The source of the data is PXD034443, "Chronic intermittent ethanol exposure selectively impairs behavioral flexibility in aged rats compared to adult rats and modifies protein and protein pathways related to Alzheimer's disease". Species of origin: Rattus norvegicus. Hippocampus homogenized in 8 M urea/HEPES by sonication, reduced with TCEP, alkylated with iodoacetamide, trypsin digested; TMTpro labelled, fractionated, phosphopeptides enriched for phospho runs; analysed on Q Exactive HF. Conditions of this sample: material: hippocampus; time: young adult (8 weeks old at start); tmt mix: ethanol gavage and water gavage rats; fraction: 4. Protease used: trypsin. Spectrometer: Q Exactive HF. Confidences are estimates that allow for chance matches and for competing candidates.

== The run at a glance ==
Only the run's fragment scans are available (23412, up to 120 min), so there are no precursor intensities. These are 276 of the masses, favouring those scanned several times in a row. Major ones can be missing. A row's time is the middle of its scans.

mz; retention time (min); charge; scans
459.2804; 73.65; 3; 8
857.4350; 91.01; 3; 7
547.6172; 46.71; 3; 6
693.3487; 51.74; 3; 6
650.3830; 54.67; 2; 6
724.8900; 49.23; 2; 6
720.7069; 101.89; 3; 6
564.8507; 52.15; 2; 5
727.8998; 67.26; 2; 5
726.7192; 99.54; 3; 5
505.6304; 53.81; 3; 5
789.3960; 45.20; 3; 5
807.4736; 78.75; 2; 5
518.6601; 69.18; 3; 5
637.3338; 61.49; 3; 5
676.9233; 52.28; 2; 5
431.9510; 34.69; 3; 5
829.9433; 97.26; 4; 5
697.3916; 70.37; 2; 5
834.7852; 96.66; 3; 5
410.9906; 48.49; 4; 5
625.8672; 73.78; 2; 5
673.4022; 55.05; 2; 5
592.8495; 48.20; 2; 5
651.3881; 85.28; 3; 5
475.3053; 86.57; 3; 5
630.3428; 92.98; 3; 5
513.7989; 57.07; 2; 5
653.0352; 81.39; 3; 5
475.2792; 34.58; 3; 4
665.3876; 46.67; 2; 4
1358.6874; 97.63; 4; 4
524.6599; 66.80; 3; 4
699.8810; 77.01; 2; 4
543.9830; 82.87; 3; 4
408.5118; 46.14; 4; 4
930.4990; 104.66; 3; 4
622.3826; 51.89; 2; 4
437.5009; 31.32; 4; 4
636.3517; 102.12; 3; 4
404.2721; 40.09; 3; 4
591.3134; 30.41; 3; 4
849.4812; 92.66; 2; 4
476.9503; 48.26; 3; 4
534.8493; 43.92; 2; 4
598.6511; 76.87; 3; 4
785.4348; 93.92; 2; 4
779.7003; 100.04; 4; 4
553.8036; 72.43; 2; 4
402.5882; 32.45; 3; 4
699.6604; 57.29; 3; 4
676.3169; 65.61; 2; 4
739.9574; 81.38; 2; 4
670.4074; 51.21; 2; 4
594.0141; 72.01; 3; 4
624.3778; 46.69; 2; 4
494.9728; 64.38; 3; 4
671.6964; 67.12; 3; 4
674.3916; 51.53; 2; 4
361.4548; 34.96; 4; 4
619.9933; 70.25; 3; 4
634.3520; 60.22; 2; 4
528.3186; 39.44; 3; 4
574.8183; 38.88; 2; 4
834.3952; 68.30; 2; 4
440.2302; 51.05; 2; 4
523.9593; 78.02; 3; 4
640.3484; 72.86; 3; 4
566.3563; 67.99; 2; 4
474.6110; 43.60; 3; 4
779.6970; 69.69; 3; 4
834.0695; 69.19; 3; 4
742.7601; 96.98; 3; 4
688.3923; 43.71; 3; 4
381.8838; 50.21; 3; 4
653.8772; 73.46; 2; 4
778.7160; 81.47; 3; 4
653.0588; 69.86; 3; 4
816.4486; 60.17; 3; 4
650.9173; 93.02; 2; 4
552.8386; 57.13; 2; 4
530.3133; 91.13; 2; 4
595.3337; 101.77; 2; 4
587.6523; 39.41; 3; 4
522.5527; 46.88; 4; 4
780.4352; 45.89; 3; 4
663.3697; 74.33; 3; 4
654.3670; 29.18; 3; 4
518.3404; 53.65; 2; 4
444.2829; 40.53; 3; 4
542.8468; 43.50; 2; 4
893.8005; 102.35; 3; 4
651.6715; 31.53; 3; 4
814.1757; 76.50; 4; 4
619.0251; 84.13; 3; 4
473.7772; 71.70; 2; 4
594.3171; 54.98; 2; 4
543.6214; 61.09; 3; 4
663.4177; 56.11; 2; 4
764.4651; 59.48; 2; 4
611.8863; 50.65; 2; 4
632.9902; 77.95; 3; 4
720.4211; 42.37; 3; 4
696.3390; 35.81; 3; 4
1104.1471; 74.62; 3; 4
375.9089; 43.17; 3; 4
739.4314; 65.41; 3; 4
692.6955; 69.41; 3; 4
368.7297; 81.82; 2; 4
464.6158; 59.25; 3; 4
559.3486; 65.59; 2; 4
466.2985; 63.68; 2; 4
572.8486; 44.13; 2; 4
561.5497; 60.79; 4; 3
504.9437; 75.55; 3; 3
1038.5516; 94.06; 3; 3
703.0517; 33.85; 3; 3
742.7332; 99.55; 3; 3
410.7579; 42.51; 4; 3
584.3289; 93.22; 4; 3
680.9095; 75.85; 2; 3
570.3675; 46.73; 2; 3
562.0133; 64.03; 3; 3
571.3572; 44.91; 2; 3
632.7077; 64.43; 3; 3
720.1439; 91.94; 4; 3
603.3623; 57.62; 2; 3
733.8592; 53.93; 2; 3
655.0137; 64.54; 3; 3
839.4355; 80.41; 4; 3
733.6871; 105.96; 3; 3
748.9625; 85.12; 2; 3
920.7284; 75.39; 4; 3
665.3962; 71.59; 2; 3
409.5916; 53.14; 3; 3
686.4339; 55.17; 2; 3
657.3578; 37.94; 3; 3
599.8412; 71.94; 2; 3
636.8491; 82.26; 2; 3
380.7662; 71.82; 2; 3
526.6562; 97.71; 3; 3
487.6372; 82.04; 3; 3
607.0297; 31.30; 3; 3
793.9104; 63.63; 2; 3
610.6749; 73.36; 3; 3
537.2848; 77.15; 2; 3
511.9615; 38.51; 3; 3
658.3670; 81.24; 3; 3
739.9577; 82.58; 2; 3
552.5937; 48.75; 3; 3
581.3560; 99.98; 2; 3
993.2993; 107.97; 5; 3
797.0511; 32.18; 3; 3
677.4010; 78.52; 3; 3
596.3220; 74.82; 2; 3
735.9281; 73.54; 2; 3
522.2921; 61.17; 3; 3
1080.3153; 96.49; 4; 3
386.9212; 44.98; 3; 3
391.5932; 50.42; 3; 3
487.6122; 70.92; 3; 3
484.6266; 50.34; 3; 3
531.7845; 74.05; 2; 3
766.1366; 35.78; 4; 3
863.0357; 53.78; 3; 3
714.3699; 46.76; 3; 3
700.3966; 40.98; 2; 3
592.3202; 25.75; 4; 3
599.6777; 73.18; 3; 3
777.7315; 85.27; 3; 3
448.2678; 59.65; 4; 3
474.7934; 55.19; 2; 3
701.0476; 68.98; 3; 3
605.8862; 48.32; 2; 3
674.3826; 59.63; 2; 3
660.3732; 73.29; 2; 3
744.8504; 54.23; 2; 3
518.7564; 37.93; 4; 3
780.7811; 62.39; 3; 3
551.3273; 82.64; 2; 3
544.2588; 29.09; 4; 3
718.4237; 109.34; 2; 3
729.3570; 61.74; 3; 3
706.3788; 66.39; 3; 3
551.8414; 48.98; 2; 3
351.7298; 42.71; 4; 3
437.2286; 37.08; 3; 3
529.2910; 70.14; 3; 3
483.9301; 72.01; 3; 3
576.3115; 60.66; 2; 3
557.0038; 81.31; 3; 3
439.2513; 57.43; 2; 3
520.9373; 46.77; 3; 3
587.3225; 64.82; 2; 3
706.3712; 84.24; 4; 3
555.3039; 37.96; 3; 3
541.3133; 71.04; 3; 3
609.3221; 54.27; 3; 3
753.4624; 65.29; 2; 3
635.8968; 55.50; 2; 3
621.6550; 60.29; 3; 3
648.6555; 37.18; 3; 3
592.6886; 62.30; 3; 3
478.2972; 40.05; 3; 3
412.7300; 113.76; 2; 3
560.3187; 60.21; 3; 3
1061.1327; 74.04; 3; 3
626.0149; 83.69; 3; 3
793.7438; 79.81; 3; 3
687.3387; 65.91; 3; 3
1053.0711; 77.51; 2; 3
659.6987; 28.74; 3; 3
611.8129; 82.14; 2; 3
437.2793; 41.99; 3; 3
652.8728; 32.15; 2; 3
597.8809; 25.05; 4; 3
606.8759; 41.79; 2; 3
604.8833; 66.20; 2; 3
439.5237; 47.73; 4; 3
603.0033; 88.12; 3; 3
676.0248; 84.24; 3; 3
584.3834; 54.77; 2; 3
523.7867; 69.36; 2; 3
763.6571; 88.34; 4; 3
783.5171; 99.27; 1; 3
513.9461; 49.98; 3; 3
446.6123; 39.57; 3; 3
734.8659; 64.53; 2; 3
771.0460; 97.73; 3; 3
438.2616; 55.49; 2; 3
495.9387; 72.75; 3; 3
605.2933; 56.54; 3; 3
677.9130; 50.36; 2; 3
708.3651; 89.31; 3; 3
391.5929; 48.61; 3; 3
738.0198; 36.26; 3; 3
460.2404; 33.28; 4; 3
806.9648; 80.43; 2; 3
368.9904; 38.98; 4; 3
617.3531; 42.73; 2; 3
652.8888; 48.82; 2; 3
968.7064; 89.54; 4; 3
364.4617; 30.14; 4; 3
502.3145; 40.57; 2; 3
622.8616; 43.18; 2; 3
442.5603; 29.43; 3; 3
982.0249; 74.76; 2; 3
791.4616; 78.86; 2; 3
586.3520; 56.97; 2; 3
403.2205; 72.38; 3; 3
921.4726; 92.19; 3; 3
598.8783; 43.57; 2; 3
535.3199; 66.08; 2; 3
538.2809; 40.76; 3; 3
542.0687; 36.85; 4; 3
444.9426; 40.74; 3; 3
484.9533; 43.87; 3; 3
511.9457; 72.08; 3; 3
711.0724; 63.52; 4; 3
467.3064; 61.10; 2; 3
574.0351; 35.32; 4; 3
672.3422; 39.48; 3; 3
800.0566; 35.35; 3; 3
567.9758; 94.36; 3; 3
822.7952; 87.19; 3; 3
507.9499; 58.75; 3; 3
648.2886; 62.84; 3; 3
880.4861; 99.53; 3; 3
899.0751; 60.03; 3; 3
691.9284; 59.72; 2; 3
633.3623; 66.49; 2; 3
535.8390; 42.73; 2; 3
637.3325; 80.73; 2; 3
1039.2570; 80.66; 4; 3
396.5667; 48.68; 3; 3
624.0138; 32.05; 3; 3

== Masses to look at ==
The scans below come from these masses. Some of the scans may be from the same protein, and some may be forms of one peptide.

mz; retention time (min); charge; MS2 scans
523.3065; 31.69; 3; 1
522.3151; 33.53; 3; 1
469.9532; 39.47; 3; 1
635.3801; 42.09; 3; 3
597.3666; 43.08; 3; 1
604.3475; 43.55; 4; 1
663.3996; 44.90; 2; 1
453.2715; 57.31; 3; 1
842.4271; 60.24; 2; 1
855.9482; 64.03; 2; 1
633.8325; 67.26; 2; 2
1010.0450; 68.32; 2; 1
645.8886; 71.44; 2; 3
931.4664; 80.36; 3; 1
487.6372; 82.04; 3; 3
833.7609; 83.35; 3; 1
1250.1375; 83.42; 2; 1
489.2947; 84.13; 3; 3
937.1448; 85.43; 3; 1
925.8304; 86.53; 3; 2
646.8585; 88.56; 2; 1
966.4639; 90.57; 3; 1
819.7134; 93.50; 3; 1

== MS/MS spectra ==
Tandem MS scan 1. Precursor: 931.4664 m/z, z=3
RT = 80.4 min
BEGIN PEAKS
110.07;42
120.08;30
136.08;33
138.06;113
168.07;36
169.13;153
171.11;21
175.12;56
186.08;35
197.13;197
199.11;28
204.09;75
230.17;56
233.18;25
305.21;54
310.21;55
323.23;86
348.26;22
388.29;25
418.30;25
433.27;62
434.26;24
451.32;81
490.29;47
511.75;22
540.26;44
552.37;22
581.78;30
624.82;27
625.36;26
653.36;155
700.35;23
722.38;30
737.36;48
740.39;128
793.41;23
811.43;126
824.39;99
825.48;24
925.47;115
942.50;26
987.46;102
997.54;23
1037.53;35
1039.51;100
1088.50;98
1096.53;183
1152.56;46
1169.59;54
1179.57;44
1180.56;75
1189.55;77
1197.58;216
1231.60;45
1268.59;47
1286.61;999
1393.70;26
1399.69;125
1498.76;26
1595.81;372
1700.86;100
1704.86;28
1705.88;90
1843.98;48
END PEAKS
What it could be:
1. [+304.2071]-QGYSANNGTPVLPTTYSSSMSGIR 0.99
Fragment assignments: 136.08 [Imm-Y] | 169.13 [internal PV-CO] | 171.11 [internal GI] | 175.12 [y1+] | 197.13 [internal PV] | 199.11 [internal TP] | 305.21 [whole tag] | 310.21 [internal PVL] | 433.27 [b1+] | 490.29 [b2+] | 625.36 [a3+] | 653.36 [b3+] | 700.35 [y13++] | 722.38 [b4-H2O+] | 737.36 [y7+] | 740.39 [b4+] | 793.41 [b5-H2O+] | 811.43 [b5+] | 824.39 [y8+] | 925.47 [b6+] | 987.46 [y9+] | 1039.51 [b7+] | 1088.50 [y10+] | 1096.53 [b8+] | 1169.59 [a9+] | 1179.57 [b9-H2O+] | 1180.56 [y23++] | 1189.55 [y11+] | 1197.58 [b9+] | 1268.59 [y12-H2O+] | 1286.61 [y12+] | 1393.70 [b11+] | 1399.69 [y13+] | 1498.76 [y14+] | 1595.81 [y15+]

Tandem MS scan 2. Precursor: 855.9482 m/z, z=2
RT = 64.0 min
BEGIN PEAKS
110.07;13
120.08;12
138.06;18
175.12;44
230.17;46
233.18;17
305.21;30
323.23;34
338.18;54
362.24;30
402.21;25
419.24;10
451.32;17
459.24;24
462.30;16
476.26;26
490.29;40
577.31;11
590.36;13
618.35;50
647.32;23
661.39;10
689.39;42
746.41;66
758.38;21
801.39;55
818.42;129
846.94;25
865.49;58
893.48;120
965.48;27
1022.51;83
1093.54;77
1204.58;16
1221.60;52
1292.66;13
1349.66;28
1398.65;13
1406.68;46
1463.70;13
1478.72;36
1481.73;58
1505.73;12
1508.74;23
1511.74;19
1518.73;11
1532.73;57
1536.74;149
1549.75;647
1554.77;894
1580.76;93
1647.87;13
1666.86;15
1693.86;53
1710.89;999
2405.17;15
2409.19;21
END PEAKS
What it could be:
1. [+304.2071]-GQQAGFPGSTGPFR 0.99
Fragment assignments: 120.08 [Imm-F] | 175.12 [y1+] | 305.21 [whole tag] | 362.24 [b1+] | 402.21 [y3-NH3+] | 419.24 [y3+] | 459.24 [y4-NH3+] | 462.30 [a2+] | 476.26 [y4+] | 490.29 [b2+] | 577.31 [y5+] | 590.36 [a3+] | 618.35 [b3+] | 647.32 [y6-NH3+] | 661.39 [a4+] | 689.39 [b4+] | 746.41 [b5+] | 801.39 [y8-NH3+] | 818.42 [y8+] | 846.94 [prec-H2O++] | 865.49 [a6+] | 893.48 [b6+] | 965.48 [y9+] | 1022.51 [y10+] | 1093.54 [y11+] | 1204.58 [y12-NH3+] | 1221.60 [y12+] | 1292.66 [b11+] | 1349.66 [y13+] | 1710.89 [prec+]

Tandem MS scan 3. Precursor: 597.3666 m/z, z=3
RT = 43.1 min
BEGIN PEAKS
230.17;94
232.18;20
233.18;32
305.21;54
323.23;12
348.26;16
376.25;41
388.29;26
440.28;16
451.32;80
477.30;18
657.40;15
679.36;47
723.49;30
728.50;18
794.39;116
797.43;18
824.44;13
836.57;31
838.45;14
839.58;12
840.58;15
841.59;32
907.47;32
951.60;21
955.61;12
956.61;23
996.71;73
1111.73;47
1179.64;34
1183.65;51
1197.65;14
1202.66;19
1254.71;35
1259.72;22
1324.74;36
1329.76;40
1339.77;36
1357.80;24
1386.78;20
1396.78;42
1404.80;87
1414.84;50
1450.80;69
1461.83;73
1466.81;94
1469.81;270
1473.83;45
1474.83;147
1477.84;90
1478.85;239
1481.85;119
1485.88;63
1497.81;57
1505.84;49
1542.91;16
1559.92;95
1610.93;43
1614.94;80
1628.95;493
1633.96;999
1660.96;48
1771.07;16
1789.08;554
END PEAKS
What it could be:
1. [+304.2071]-ATSDDIK[+304.2071]K[+304.2071] 0.85
Fragment assignments: 305.21 [whole tag] | 348.26 [a1+] | 376.25 [b1+] | 451.32 [y1+] | 477.30 [b2+] | 657.40 [y6++] | 679.36 [b4+] | 794.39 [b5+] | 907.47 [b6+] | 996.71 [y3+] | 1111.73 [y4+] | 1339.77 [b7+] | 1414.84 [y7+]

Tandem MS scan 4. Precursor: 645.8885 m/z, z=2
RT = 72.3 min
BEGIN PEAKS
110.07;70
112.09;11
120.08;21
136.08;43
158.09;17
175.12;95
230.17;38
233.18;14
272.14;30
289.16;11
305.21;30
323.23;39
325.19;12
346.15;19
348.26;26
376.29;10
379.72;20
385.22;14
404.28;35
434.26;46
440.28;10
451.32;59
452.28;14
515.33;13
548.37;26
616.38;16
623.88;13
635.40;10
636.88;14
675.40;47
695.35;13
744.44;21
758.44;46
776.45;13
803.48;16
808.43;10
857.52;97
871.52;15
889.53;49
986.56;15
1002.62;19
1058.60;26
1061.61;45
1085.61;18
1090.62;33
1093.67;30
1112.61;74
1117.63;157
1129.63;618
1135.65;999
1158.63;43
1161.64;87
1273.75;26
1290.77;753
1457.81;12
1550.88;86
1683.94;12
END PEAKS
What it could be:
1. [+304.2071]-ELQTILNR 0.90
Fragment assignments: 112.09 [Imm-R-NH3] | 158.09 [y1-NH3+] | 175.12 [y1+] | 272.14 [y2-NH3+] | 289.16 [y2+] | 305.21 [whole tag] | 385.22 [y3-NH3+] | 434.26 [b1+] | 515.33 [y4+] | 616.38 [y5+] | 636.88 [prec-H2O++] | 675.40 [b3+] | 744.44 [y6+] | 758.44 [b4-H2O+] | 776.45 [b4+] | 857.52 [y7+] | 871.52 [b5-H2O+] | 889.53 [b5+] | 1002.62 [b6+] | 1290.77 [prec+]

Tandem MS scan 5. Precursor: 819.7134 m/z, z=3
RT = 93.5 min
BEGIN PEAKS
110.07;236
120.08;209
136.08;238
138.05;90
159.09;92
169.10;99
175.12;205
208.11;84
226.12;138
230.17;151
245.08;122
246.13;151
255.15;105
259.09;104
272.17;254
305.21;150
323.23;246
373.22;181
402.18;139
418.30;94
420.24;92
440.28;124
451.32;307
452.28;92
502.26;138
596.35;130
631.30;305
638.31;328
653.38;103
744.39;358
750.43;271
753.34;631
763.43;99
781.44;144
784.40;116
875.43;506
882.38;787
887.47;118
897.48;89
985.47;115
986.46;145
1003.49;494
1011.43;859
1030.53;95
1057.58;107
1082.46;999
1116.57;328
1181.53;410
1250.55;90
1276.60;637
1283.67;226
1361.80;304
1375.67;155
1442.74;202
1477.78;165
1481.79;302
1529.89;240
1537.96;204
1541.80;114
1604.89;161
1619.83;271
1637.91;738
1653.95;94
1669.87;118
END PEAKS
What it could be:
1. [+304.2071]-DSMDEEAVC[+57.0215]LQMLEETPR 0.99
Fragment assignments: 175.12 [y1+] | 245.08 [internal DE] | 255.15 [y2-NH3+] | 259.09 [internal EE] | 272.17 [y2+] | 305.21 [whole tag] | 373.22 [y3+] | 402.18 [internal C[+57.0215]LQ] | 420.24 [b1+] | 502.26 [y4+] | 631.30 [y5+] | 638.31 [b3+] | 744.39 [y6+] | 753.34 [b4+] | 875.43 [y7+] | 882.38 [b5+] | 985.47 [y8-H2O+] | 986.46 [y8-NH3+] | 1003.49 [y8+] | 1011.43 [b6+] | 1082.46 [b7+] | 1116.57 [y9+] | 1181.53 [b8+] | 1276.60 [y10+] | 1375.67 [y11+]

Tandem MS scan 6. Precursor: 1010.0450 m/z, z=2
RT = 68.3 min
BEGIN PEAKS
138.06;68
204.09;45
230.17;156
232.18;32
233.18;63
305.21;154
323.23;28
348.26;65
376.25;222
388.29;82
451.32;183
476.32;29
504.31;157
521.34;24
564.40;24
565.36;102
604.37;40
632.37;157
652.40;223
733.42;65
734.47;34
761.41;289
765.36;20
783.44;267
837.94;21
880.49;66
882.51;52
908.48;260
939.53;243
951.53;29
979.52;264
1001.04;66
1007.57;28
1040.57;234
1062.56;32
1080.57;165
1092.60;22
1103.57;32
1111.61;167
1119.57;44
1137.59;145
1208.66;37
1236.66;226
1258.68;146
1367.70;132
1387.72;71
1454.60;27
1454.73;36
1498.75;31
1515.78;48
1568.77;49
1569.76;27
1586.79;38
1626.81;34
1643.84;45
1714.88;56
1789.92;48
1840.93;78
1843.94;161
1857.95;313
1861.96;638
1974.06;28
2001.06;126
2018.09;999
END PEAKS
What it could be:
1. [+304.2071]-AQQEFATGVMSNK[+304.2071] 0.99
Fragment assignments: 305.21 [whole tag] | 348.26 [a1+] | 376.25 [b1+] | 451.32 [y1+] | 476.32 [a2+] | 504.31 [b2+] | 565.36 [y2+] | 604.37 [a3+] | 632.37 [b3+] | 652.40 [y3+] | 733.42 [a4+] | 761.41 [b4+] | 783.44 [y4+] | 880.49 [a5+] | 882.51 [y5+] | 908.48 [b5+] | 939.53 [y6+] | 951.53 [a6+] | 979.52 [b6+] | 1001.04 [prec-H2O++] | 1040.57 [y7+] | 1062.56 [b7-H2O+] | 1080.57 [b7+] | 1111.61 [y8+] | 1119.57 [b8-H2O+] | 1137.59 [b8+] | 1208.66 [a9+] | 1236.66 [b9+] | 1258.68 [y9+] | 1367.70 [b10+] | 1387.72 [y10+] | 1454.73 [b11+] | 1498.75 [y11-NH3+] | 1515.78 [y11+] | 1568.77 [b12+] | 1626.81 [y12-NH3+] | 1643.84 [y12+]

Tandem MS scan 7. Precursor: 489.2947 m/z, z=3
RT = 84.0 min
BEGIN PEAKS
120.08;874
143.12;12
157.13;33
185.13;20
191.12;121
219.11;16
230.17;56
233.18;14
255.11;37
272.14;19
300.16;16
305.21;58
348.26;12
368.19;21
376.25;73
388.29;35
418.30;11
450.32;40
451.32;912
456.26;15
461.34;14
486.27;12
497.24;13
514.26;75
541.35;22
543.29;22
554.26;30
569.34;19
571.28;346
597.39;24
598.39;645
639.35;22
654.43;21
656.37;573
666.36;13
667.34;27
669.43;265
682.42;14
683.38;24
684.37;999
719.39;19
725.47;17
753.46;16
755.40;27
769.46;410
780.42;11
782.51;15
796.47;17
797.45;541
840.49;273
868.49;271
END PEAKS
What it could be:
1. DRLEGLLAFK[+304.2071] 0.99
Fragment assignments: 120.08 [Imm-F] | 157.13 [internal LA-CO] | 185.13 [internal LA] | 191.12 [internal AF-CO] | 219.11 [internal AF] | 255.11 [b2-NH3+] | 272.14 [b2+] | 300.16 [internal LEG] | 305.21 [whole tag] | 368.19 [b3-NH3+] | 451.32 [y1+] | 456.26 [internal RLEG] | 486.27 [a4+] | 497.24 [b4-NH3+] | 514.26 [b4+] | 543.29 [a5+] | 554.26 [b5-NH3+] | 571.28 [b5+] | 598.39 [y2+] | 656.37 [a6+] | 666.36 [b6-H2O+] | 667.34 [b6-NH3+] | 669.43 [y3+] | 684.37 [b6+] | 769.46 [a7+] | 780.42 [b7-NH3+] | 782.51 [y4+] | 797.45 [b7+] | 840.49 [a8+] | 868.49 [b8+]

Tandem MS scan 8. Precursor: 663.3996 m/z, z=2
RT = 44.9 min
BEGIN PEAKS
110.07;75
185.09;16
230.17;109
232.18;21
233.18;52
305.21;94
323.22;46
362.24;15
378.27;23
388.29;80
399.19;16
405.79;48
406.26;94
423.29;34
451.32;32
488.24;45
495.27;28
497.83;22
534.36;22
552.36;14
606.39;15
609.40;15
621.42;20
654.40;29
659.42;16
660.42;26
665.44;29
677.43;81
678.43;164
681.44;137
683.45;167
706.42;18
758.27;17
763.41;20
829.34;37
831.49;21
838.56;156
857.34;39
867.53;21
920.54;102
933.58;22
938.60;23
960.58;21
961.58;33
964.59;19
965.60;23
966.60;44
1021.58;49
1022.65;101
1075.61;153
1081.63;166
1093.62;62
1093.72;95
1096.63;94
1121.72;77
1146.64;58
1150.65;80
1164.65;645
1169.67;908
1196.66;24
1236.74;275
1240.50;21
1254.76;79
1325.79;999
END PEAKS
What it could be:
1. [+304.2071]-TK[+304.2071]PSVDA 0.95
Fragment assignments: 305.21 [whole tag] | 378.27 [a1+] | 406.26 [b1+] | 488.24 [y5+] | 552.36 [b5-H2O++] | 654.40 [prec-H2O++] | 838.56 [b2+] | 920.54 [y6+] | 1022.65 [b4+] | 1093.72 [a5+] | 1121.72 [b5+] | 1236.74 [b6+] | 1325.79 [prec+]

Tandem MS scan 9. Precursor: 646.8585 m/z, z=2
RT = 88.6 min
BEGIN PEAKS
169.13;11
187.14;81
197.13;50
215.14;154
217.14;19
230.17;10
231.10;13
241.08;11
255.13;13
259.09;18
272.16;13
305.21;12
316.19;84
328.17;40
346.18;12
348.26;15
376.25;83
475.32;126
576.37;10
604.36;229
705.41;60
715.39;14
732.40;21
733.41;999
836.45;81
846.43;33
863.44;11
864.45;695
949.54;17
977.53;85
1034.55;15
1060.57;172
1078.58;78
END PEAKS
What it could be: no peptide assigned

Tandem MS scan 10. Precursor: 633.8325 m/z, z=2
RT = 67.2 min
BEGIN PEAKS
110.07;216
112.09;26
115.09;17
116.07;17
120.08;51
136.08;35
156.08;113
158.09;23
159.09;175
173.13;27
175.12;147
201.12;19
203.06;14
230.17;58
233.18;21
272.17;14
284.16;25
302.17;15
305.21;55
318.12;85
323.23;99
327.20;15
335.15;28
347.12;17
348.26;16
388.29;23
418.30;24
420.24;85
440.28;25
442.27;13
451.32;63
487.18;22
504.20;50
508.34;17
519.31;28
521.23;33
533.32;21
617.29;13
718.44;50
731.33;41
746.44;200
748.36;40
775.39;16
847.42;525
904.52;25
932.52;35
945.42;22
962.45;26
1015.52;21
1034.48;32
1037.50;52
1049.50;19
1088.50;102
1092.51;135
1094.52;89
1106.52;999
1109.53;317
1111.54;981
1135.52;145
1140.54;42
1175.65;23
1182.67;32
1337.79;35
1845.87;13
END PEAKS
What it could be:
1. [+304.2071]-DVNLWC[+57.0215]R 0.98
Fragment assignments: 112.09 [Imm-R-NH3] | 158.09 [y1-NH3+] | 159.09 [Imm-W] | 175.12 [y1+] | 305.21 [whole tag] | 318.12 [y2-NH3+] | 327.20 [internal VNL] | 335.15 [y2+] | 420.24 [b1+] | 504.20 [y3-NH3+] | 519.31 [b2+] | 521.23 [y3+] | 617.29 [y4-NH3+] | 718.44 [a4+] | 731.33 [y5-NH3+] | 746.44 [b4+] | 748.36 [y5+] | 847.42 [y6+] | 904.52 [a5+] | 932.52 [b5+]

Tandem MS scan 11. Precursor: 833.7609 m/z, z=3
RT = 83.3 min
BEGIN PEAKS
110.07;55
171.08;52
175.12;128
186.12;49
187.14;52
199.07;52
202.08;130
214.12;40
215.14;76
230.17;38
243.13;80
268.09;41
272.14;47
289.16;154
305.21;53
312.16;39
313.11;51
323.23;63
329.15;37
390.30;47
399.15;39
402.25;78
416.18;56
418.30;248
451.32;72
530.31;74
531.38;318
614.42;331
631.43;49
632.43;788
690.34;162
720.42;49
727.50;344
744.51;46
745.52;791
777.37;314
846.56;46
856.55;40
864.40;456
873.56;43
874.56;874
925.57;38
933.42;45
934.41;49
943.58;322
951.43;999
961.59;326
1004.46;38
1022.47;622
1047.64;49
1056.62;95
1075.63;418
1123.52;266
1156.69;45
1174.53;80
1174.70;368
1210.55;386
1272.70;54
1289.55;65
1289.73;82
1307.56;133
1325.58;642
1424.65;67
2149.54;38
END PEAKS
What it could be:
1. [+304.2071]-ILTLESNVDSTASSSC[+57.0215]QINR 0.99
Fragment assignments: 175.12 [y1+] | 186.12 [internal NV-CO] | 187.14 [internal LT-CO] | 202.08 [internal SN] | 214.12 [internal NV] | 215.14 [internal LT] | 243.13 [internal LE] | 272.14 [y2-NH3+] | 289.16 [y2+] | 305.21 [whole tag] | 329.15 [internal NVD] | 390.30 [a1+] | 402.25 [y3+] | 416.18 [internal SNVD] | 418.30 [b1+] | 530.31 [y4+] | 531.38 [b2+] | 614.42 [b3-H2O+] | 632.43 [b3+] | 690.34 [y5+] | 727.50 [b4-H2O+] | 745.52 [b4+] | 777.37 [y6+] | 846.56 [a5+] | 856.55 [b5-H2O+] | 864.40 [y7+] | 874.56 [b5+] | 933.42 [y8-H2O+] | 943.58 [b6-H2O+] | 951.43 [y8+] | 961.59 [b6+] | 1004.46 [y9-H2O+] | 1022.47 [y9+] | 1047.64 [a7+] | 1075.63 [b7+] | 1123.52 [y10+] | 1156.69 [b8-H2O+] | 1174.70 [b8+] | 1210.55 [y11+] | 1272.70 [b9-NH3+] | 1289.73 [b9+] | 1307.56 [y12-H2O+] | 1325.58 [y12+] | 1424.65 [y13+]

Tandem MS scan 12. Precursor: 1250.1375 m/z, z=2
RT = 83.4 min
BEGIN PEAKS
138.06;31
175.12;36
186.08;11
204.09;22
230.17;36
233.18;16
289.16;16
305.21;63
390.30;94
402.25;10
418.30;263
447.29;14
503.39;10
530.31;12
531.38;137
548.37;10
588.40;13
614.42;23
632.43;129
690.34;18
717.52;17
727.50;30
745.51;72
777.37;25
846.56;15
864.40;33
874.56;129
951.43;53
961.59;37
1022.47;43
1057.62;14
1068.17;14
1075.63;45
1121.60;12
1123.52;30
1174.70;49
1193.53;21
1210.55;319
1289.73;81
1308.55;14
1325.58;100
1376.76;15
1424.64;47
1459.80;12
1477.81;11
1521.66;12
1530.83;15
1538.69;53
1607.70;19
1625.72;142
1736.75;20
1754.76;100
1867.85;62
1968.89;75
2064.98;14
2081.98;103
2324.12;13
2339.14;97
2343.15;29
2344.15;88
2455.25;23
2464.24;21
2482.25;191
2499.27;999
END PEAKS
The same neutral mass as scan 11, in a different charge state and at about the same time. Shared peaks include scan 11's y6+, y7+, y8+, y9+, y10+, y11+, y12+ and y13+.
What it could be:
1. [+304.2071]-ILTLESNVDSTASSSC[+57.0215]QINR 0.99
Fragment assignments: 175.12 [y1+] | 289.16 [y2+] | 305.21 [whole tag] | 390.30 [a1+] | 402.25 [y3+] | 418.30 [b1+] | 503.39 [a2+] | 530.31 [y4+] | 531.38 [b2+] | 614.42 [b3-H2O+] | 632.43 [b3+] | 690.34 [y5+] | 717.52 [a4+] | 727.50 [b4-H2O+] | 745.51 [b4+] | 777.37 [y6+] | 846.56 [a5+] | 864.40 [y7+] | 874.56 [b5+] | 951.43 [y8+] | 961.59 [b6+] | 1022.47 [y9+] | 1057.62 [b7-H2O+] | 1075.63 [b7+] | 1123.52 [y10+] | 1174.70 [b8+] | 1193.53 [y11-NH3+] | 1210.55 [y11+] | 1289.73 [b9+] | 1308.55 [y12-NH3+] | 1325.58 [y12+] | 1376.76 [b10+] | 1424.64 [y13+] | 1459.80 [b11-H2O+] | 1477.81 [b11+] | 1521.66 [y14-NH3+] | 1530.83 [b12-H2O+] | 1538.69 [y14+] | 1607.70 [y15-H2O+] | 1625.72 [y15+] | 1736.75 [y16-H2O+] | 1754.76 [y16+] | 1867.85 [y17+] | 1968.89 [y18+] | 2081.98 [y19+] | 2499.27 [prec+]

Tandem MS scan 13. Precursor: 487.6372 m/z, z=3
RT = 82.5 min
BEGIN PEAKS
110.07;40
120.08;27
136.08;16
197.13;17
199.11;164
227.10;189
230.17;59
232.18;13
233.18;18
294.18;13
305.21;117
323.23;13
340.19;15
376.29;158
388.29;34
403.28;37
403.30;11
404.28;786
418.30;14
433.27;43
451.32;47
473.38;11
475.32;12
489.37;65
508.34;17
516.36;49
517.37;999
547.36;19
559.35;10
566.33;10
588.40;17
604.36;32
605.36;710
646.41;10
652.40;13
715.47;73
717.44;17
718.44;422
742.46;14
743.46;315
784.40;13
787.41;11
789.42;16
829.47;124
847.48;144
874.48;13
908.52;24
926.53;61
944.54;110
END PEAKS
What it could be: unknown

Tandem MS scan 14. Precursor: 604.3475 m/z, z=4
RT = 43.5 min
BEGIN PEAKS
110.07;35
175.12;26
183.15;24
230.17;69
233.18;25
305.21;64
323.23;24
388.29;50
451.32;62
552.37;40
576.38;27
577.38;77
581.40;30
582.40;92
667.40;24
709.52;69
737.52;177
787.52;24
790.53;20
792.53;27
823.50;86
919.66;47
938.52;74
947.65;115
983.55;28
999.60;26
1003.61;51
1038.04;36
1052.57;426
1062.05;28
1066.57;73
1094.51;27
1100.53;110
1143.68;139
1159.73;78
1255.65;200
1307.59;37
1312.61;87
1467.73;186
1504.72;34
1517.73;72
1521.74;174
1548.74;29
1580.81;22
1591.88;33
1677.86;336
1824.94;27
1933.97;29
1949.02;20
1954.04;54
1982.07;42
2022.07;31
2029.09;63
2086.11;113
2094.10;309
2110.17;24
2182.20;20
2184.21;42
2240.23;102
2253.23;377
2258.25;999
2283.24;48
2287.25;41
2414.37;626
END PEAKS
What it could be:
1. [+304.2071]-K[+304.2071]PLPDTSEDRDTK[+304.2071] 0.99
Fragment assignments: 305.21 [whole tag] | 451.32 [y1+] | 552.37 [y2+] | 667.40 [y3+] | 709.52 [a1+] | 737.52 [b1+] | 823.50 [y4+] | 919.66 [a3+] | 938.52 [y5+] | 947.65 [b3+] | 1159.73 [b5+] | 1255.65 [y8+] | 1467.73 [y10+] | 1580.81 [y11+] | 1591.88 [b9+] | 1677.86 [y12+] | 2414.37 [prec+]

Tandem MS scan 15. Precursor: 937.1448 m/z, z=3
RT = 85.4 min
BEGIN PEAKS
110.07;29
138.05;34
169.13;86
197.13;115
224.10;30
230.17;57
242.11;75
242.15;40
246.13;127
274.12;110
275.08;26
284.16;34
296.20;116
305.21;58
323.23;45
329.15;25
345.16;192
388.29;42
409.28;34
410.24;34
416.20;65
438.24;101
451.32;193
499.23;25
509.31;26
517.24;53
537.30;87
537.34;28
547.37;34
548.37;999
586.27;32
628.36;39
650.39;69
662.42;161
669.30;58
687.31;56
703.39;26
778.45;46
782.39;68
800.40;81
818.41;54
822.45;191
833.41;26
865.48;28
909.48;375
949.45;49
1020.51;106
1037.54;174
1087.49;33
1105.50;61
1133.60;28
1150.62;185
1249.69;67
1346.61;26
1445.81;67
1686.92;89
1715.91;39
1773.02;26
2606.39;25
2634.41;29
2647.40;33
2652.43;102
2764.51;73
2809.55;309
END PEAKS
What it could be:
1. C[+57.0215]LAATSTLMSSPGSPVVLQSC[+57.0215]NPK[+304.2071] 0.99
Fragment assignments: 169.13 [internal PV-CO] | 197.13 [internal PV] | 224.10 [internal SPG-H2O] | 242.11 [internal SPG] | 242.15 [internal LQ] | 246.13 [a2+] | 274.12 [b2+] | 275.08 [internal C[+57.0215]N] | 284.16 [internal SPV] | 296.20 [internal PVV] | 305.21 [whole tag] | 329.15 [internal SSPG] | 345.16 [b3+] | 409.28 [internal PVVL] | 416.20 [b4+] | 438.24 [internal PGSPV] | 451.32 [y1+] | 499.23 [b5-H2O+] | 517.24 [b5+] | 537.30 [internal PGSPVV] | 537.34 [internal PVVLQ] | 548.37 [y2+] | 586.27 [b6-H2O+] | 662.42 [y3+] | 687.31 [b7-H2O+] | 800.40 [b8-H2O+] | 818.41 [b8+] | 822.45 [y4+] | 909.48 [y5+] | 949.45 [b9+] | 1020.51 [y6-NH3+] | 1037.54 [y6+] | 1105.50 [b11-H2O+] | 1133.60 [y7-NH3+] | 1150.62 [y7+] | 1249.69 [y8+] | 1346.61 [b14-H2O+] | 1445.81 [y10+] | 1686.92 [y13+]

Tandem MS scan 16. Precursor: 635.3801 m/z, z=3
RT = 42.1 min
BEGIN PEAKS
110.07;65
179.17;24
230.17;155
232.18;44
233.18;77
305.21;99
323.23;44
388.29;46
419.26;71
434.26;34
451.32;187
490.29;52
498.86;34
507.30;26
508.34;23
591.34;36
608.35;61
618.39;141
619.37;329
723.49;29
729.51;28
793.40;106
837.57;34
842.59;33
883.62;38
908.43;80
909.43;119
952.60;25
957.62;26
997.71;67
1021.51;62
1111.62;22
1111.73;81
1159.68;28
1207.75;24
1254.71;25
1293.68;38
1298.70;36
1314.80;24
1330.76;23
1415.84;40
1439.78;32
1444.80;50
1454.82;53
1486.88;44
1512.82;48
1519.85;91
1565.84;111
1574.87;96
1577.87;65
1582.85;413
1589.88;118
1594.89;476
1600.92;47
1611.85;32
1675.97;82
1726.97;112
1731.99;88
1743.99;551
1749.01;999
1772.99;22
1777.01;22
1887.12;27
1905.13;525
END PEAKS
Relative to scan 3, this peptide measures about 114.04 Da heavier. The peaks in common include scan 3's y1+ and y4+. Moved by the same mass: that scan's b1+ to 490.29 (b2+ here), b2+ to 591.34 (b3+ here), b4+ to 793.40 (b5+ here), b5+ to 908.43 (b6+ here), b6+ to 1021.51 (b7+ here).
What it could be:
1. [+304.2071]-NATSDDIK[+304.2071]K[+304.2071] 0.90
Fragment assignments: 305.21 [whole tag] | 419.26 [b1+] | 451.32 [y1+] | 490.29 [b2+] | 498.86 [y3++] | 591.34 [b3+] | 793.40 [b5+] | 883.62 [y2+] | 908.43 [b6+] | 1021.51 [b7+] | 1111.73 [y4+]

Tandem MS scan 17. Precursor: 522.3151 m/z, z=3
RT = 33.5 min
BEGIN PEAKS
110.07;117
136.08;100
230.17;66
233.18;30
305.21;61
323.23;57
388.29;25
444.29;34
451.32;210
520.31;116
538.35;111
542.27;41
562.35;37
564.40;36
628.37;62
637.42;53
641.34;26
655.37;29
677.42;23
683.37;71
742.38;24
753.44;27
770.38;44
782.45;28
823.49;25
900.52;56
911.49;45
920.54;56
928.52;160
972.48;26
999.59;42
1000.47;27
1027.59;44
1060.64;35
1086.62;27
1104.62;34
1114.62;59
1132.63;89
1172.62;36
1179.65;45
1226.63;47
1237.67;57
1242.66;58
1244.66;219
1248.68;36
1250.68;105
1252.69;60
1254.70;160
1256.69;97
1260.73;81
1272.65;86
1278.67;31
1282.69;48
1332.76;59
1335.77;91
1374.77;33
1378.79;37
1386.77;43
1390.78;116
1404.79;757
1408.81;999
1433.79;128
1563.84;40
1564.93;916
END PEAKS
What it could be:
1. [+304.2071]-RPSPGEVSK[+304.2071] 0.90
Fragment assignments: 305.21 [whole tag] | 451.32 [y1+] | 538.35 [y2+] | 628.37 [b3-NH3+] | 637.42 [y3+] | 782.45 [b5-NH3+] | 823.49 [y5+] | 900.52 [a6+] | 911.49 [b6-NH3+] | 920.54 [y6+] | 928.52 [b6+] | 999.59 [a7+] | 1027.59 [b7+] | 1086.62 [y8-H2O+] | 1104.62 [y8+] | 1114.62 [b8+] | 1564.93 [prec+]

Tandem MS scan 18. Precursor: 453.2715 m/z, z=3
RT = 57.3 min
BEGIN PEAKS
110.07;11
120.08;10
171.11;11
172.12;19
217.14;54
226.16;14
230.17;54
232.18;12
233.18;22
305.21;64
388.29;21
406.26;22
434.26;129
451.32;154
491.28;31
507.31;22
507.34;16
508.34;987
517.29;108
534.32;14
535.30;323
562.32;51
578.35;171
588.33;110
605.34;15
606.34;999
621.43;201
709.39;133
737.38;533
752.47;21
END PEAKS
What it could be:
1. [+304.2071]-ETAMIGK[+304.2071] 0.99
Fragment assignments: 171.11 [internal IG] | 226.16 [y1++] | 305.21 [whole tag] | 406.26 [a1+] | 434.26 [b1+] | 451.32 [y1+] | 507.31 [a2+] | 508.34 [y2+] | 517.29 [b2-H2O+] | 535.30 [b2+] | 578.35 [a3+] | 588.33 [b3-H2O+] | 606.34 [b3+] | 621.43 [y3+] | 709.39 [a4+] | 737.38 [b4+] | 752.47 [y4+]

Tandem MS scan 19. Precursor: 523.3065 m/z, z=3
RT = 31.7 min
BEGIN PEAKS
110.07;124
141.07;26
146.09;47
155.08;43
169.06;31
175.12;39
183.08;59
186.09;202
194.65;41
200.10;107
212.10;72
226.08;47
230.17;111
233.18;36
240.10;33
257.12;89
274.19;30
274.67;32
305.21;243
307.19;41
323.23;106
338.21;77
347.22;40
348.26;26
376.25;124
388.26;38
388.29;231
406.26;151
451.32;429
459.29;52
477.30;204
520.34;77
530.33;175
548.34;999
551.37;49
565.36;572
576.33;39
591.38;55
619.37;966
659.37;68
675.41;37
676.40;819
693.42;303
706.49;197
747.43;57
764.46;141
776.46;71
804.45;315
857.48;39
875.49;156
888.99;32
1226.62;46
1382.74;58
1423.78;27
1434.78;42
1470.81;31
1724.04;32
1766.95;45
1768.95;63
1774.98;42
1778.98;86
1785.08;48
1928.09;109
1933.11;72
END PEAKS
What it could be:
1. [+304.2071]-ATAAGQAQNK[+304.2071] 0.99
Fragment assignments: 186.09 [internal GQ] | 200.10 [internal QA] | 257.12 [internal AGQ] | 274.67 [y2-NH3++] | 305.21 [whole tag] | 347.22 [y3++] | 348.26 [a1+] | 376.25 [b1+] | 451.32 [y1+] | 459.29 [b2-H2O+] | 477.30 [b2+] | 520.34 [a3+] | 530.33 [b3-H2O+] | 548.34 [b3+] | 565.36 [y2+] | 591.38 [a4+] | 619.37 [b4+] | 675.41 [y3-H2O+] | 676.40 [b5+] | 693.42 [y3+] | 747.43 [y4-NH3+] | 764.46 [y4+] | 776.46 [a6+] | 804.45 [b6+] | 857.48 [b7-H2O+] | 875.49 [b7+]

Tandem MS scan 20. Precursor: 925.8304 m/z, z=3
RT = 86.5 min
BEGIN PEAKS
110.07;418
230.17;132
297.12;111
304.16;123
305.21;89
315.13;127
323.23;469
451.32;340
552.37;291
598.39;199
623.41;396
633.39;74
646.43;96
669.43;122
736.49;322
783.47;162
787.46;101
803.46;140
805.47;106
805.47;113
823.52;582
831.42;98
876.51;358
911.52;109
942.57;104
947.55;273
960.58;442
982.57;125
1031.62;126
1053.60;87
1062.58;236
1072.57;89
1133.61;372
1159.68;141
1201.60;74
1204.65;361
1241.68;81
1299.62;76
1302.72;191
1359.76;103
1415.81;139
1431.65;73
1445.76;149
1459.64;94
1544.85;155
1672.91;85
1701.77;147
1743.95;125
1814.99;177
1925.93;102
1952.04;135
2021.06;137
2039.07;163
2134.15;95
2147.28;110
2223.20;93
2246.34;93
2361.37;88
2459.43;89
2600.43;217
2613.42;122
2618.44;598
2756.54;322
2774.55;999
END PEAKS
What it could be:
1. [+304.2071]-TVQTAAAN[+0.9840]AASTAATSAAQNAFK[+304.2071] 0.99
Fragment assignments: 305.21 [whole tag] | 451.32 [y1+] | 598.39 [y2+] | 633.39 [b3+] | 669.43 [y3+] | 783.47 [y4+] | 787.46 [b5-H2O+] | 805.47 [b5+] | 876.51 [b6+] | 911.52 [y5+] | 947.55 [b7+] | 982.57 [y6+] | 1053.60 [y7+] | 1062.58 [b8+] | 1133.61 [b9+] | 1204.65 [b10+] | 1241.68 [y9+] | 1445.76 [b13-H2O+]

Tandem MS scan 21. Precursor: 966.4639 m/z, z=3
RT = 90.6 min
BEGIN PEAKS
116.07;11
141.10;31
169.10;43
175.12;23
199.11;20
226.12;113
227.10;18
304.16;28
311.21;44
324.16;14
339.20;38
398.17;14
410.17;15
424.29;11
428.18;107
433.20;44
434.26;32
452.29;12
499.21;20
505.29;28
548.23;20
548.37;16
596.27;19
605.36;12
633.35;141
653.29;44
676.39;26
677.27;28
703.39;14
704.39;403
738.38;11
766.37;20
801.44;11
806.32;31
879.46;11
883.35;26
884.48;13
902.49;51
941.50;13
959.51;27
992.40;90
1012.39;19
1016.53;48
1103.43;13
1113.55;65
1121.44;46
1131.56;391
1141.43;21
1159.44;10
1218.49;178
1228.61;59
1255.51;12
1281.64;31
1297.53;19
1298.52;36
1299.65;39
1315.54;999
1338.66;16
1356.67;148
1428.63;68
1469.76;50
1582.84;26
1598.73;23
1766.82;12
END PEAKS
What it could be:
1. [+304.2071]-EAQAPTGGDPAGLLPPEWEEDEER 0.99
Fragment assignments: 141.10 [internal AP-CO] | 169.10 [internal AP] | 175.12 [y1+] | 199.11 [internal PT] | 226.12 [internal PAG] | 227.10 [internal PE] | 304.16 [y2+] | 324.16 [internal PPE] | 339.20 [internal PAGL] | 428.18 [internal PTGGD] | 433.20 [y3+] | 434.26 [b1+] | 452.29 [internal PAGLL] | 505.29 [b2+] | 548.23 [y4+] | 605.36 [a3+] | 633.35 [b3+] | 676.39 [a4+] | 677.27 [y5+] | 704.39 [b4+] | 801.44 [b5+] | 806.32 [y6+] | 884.48 [b6-H2O+] | 902.49 [b6+] | 941.50 [b7-H2O+] | 959.51 [b7+] | 992.40 [y7+] | 1016.53 [b8+] | 1103.43 [y8-H2O+] | 1113.55 [b9-H2O+] | 1121.44 [y8+] | 1131.56 [b9+] | 1218.49 [y9+] | 1228.61 [b10+] | 1281.64 [b11-H2O+] | 1297.53 [y10-H2O+] | 1298.52 [y10-NH3+] | 1299.65 [b11+] | 1315.54 [y10+] | 1338.66 [b12-H2O+] | 1356.67 [b12+] | 1428.63 [y11+] | 1469.76 [b13+] | 1582.84 [b14+] | 1598.73 [y13+] | 1766.82 [y15+]

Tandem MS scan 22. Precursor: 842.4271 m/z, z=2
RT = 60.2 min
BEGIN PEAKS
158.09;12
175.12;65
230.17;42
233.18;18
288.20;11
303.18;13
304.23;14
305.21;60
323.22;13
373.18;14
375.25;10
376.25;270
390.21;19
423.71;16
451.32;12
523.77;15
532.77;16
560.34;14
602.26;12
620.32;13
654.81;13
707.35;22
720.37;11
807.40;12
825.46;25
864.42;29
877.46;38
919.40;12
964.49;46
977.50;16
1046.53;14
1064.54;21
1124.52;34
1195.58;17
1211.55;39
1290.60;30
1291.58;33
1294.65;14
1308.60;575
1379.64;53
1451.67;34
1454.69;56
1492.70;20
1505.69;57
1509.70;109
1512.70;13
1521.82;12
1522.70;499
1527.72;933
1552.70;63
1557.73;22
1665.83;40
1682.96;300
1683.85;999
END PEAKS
What it could be:
1. [+304.2071]-APSC[+57.0215]SGLSMVSGAR 0.99
Fragment assignments: 158.09 [y1-NH3+] | 175.12 [y1+] | 303.18 [y3+] | 305.21 [whole tag] | 373.18 [y4-NH3+] | 376.25 [b1+] | 390.21 [y4+] | 560.34 [b3+] | 602.26 [internal PSC[+57.0215]SGL] | 620.32 [y6+] | 654.81 [y13++] | 707.35 [y7+] | 720.37 [b4+] | 807.40 [b5+] | 864.42 [b6+] | 877.46 [y9+] | 964.49 [y10+] | 977.50 [b7+] | 1046.53 [b8-H2O+] | 1064.54 [b8+] | 1124.52 [y11+] | 1195.58 [b9+] | 1211.55 [y12+] | 1290.60 [y13-H2O+] | 1291.58 [y13-NH3+] | 1294.65 [b10+] | 1308.60 [y13+] | 1683.85 [prec+]

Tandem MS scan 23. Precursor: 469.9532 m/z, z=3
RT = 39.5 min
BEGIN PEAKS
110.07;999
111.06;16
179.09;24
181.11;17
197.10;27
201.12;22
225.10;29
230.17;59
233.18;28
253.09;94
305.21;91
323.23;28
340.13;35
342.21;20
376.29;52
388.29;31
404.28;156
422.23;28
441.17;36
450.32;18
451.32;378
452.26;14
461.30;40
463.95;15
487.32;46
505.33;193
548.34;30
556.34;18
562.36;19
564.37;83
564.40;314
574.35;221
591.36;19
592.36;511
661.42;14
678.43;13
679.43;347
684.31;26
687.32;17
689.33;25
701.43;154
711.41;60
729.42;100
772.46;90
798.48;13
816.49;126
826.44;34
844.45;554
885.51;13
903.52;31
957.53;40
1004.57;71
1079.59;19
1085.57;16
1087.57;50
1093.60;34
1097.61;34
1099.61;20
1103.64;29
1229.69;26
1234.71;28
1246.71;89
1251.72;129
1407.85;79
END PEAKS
What it could be:
1. [+304.2071]-VTSHDLK[+304.2071] 0.99
Fragment assignments: 110.07 [Imm-H] | 197.10 [internal SH-CO] | 225.10 [internal SH] | 253.09 [internal HD] | 305.21 [whole tag] | 340.13 [internal SHD] | 376.29 [a1+] | 404.28 [b1+] | 441.17 [internal TSHD] | 451.32 [y1+] | 452.26 [y5++] | 463.95 [prec-H2O+++] | 487.32 [b2-H2O+] | 505.33 [b2+] | 564.37 [a3+] | 564.40 [y2+] | 574.35 [b3-H2O+] | 592.36 [b3+] | 661.42 [y3-H2O+] | 679.43 [y3+] | 701.43 [a4+] | 711.41 [b4-H2O+] | 729.42 [b4+] | 798.48 [y4-H2O+] | 816.49 [y4+] | 826.44 [b5-H2O+] | 844.45 [b5+] | 885.51 [y5-H2O+] | 903.52 [y5+] | 957.53 [b6+] | 1004.57 [y6+] | 1407.85 [prec+]

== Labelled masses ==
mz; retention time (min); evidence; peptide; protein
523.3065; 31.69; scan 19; [+304.2071]-ATAAGQAQNK[+304.2071]; Arhgef10l
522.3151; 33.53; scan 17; [+304.2071]-RPSPGEVSK[+304.2071]; Ppp1r9a
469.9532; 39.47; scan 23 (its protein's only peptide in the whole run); [+304.2071]-VTSHDLK[+304.2071]; Wwp1 (rests on one peptide)
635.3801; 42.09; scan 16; [+304.2071]-NATSDDIK[+304.2071]K[+304.2071]; Dnajc5
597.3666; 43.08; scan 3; [+304.2071]-ATSDDIK[+304.2071]K[+304.2071]; Dnajc5
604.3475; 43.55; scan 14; [+304.2071]-K[+304.2071]PLPDTSEDRDTK[+304.2071]; Strn
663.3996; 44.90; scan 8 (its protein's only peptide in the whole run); [+304.2071]-TK[+304.2071]PSVDA; Slc43a3 (rests on one peptide)
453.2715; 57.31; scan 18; [+304.2071]-ETAMIGK[+304.2071]; Strn
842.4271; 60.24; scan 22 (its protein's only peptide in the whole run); [+304.2071]-APSC[+57.0215]SGLSMVSGAR; Spast (rests on one peptide)
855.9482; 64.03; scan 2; [+304.2071]-GQQAGFPGSTGPFR; Rnf34
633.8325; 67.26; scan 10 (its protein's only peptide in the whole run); [+304.2071]-DVNLWC[+57.0215]R; Dgat1 (rests on one peptide)
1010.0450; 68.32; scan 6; [+304.2071]-AQQEFATGVMSNK[+304.2071]; Scamp1
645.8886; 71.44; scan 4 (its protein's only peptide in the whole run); [+304.2071]-ELQTILNR; Capn1 (rests on one peptide)
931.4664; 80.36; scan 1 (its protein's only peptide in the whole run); [+304.2071]-QGYSANNGTPVLPTTYSSSMSGIR; Nudt3 (rests on one peptide)
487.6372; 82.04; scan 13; unknown; -
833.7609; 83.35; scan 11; [+304.2071]-ILTLESNVDSTASSSC[+57.0215]QINR; Strn
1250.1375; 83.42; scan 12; [+304.2071]-ILTLESNVDSTASSSC[+57.0215]QINR; Strn
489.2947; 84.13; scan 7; DRLEGLLAFK[+304.2071]; Auh
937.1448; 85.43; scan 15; C[+57.0215]LAATSTLMSSPGSPVVLQSC[+57.0215]NPK[+304.2071]; Galnt16
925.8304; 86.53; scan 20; [+304.2071]-TVQTAAAN[+0.9840]AASTAATSAAQNAFK[+304.2071]; Scamp1
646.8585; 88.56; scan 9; unknown; -
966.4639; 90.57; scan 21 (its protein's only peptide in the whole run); [+304.2071]-EAQAPTGGDPAGLLPPEWEEDEER; Chmp7 (rests on one peptide)
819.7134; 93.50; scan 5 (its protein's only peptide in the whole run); [+304.2071]-DSMDEEAVC[+57.0215]LQMLEETPR; Slc5a3 (rests on one peptide)

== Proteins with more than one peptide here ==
- Scans 3 and 16: 2 peptides of DnaJ homolog subfamily C member 5 (Dnajc5, P60905). These scans cover residues 25-33 of its 198 residues.
- Scans 6 and 20: 2 peptides of Secretory carrier-associated membrane protein 1 (Scamp1, P56603). These scans cover residues 299-334 of its 338 residues.
- Scans 11, 12, 14 and 18: 3 peptides of Striatin (Strn, P70483). These scans cover residues 215-221, 270-282 and 650-669 of its 780 residues.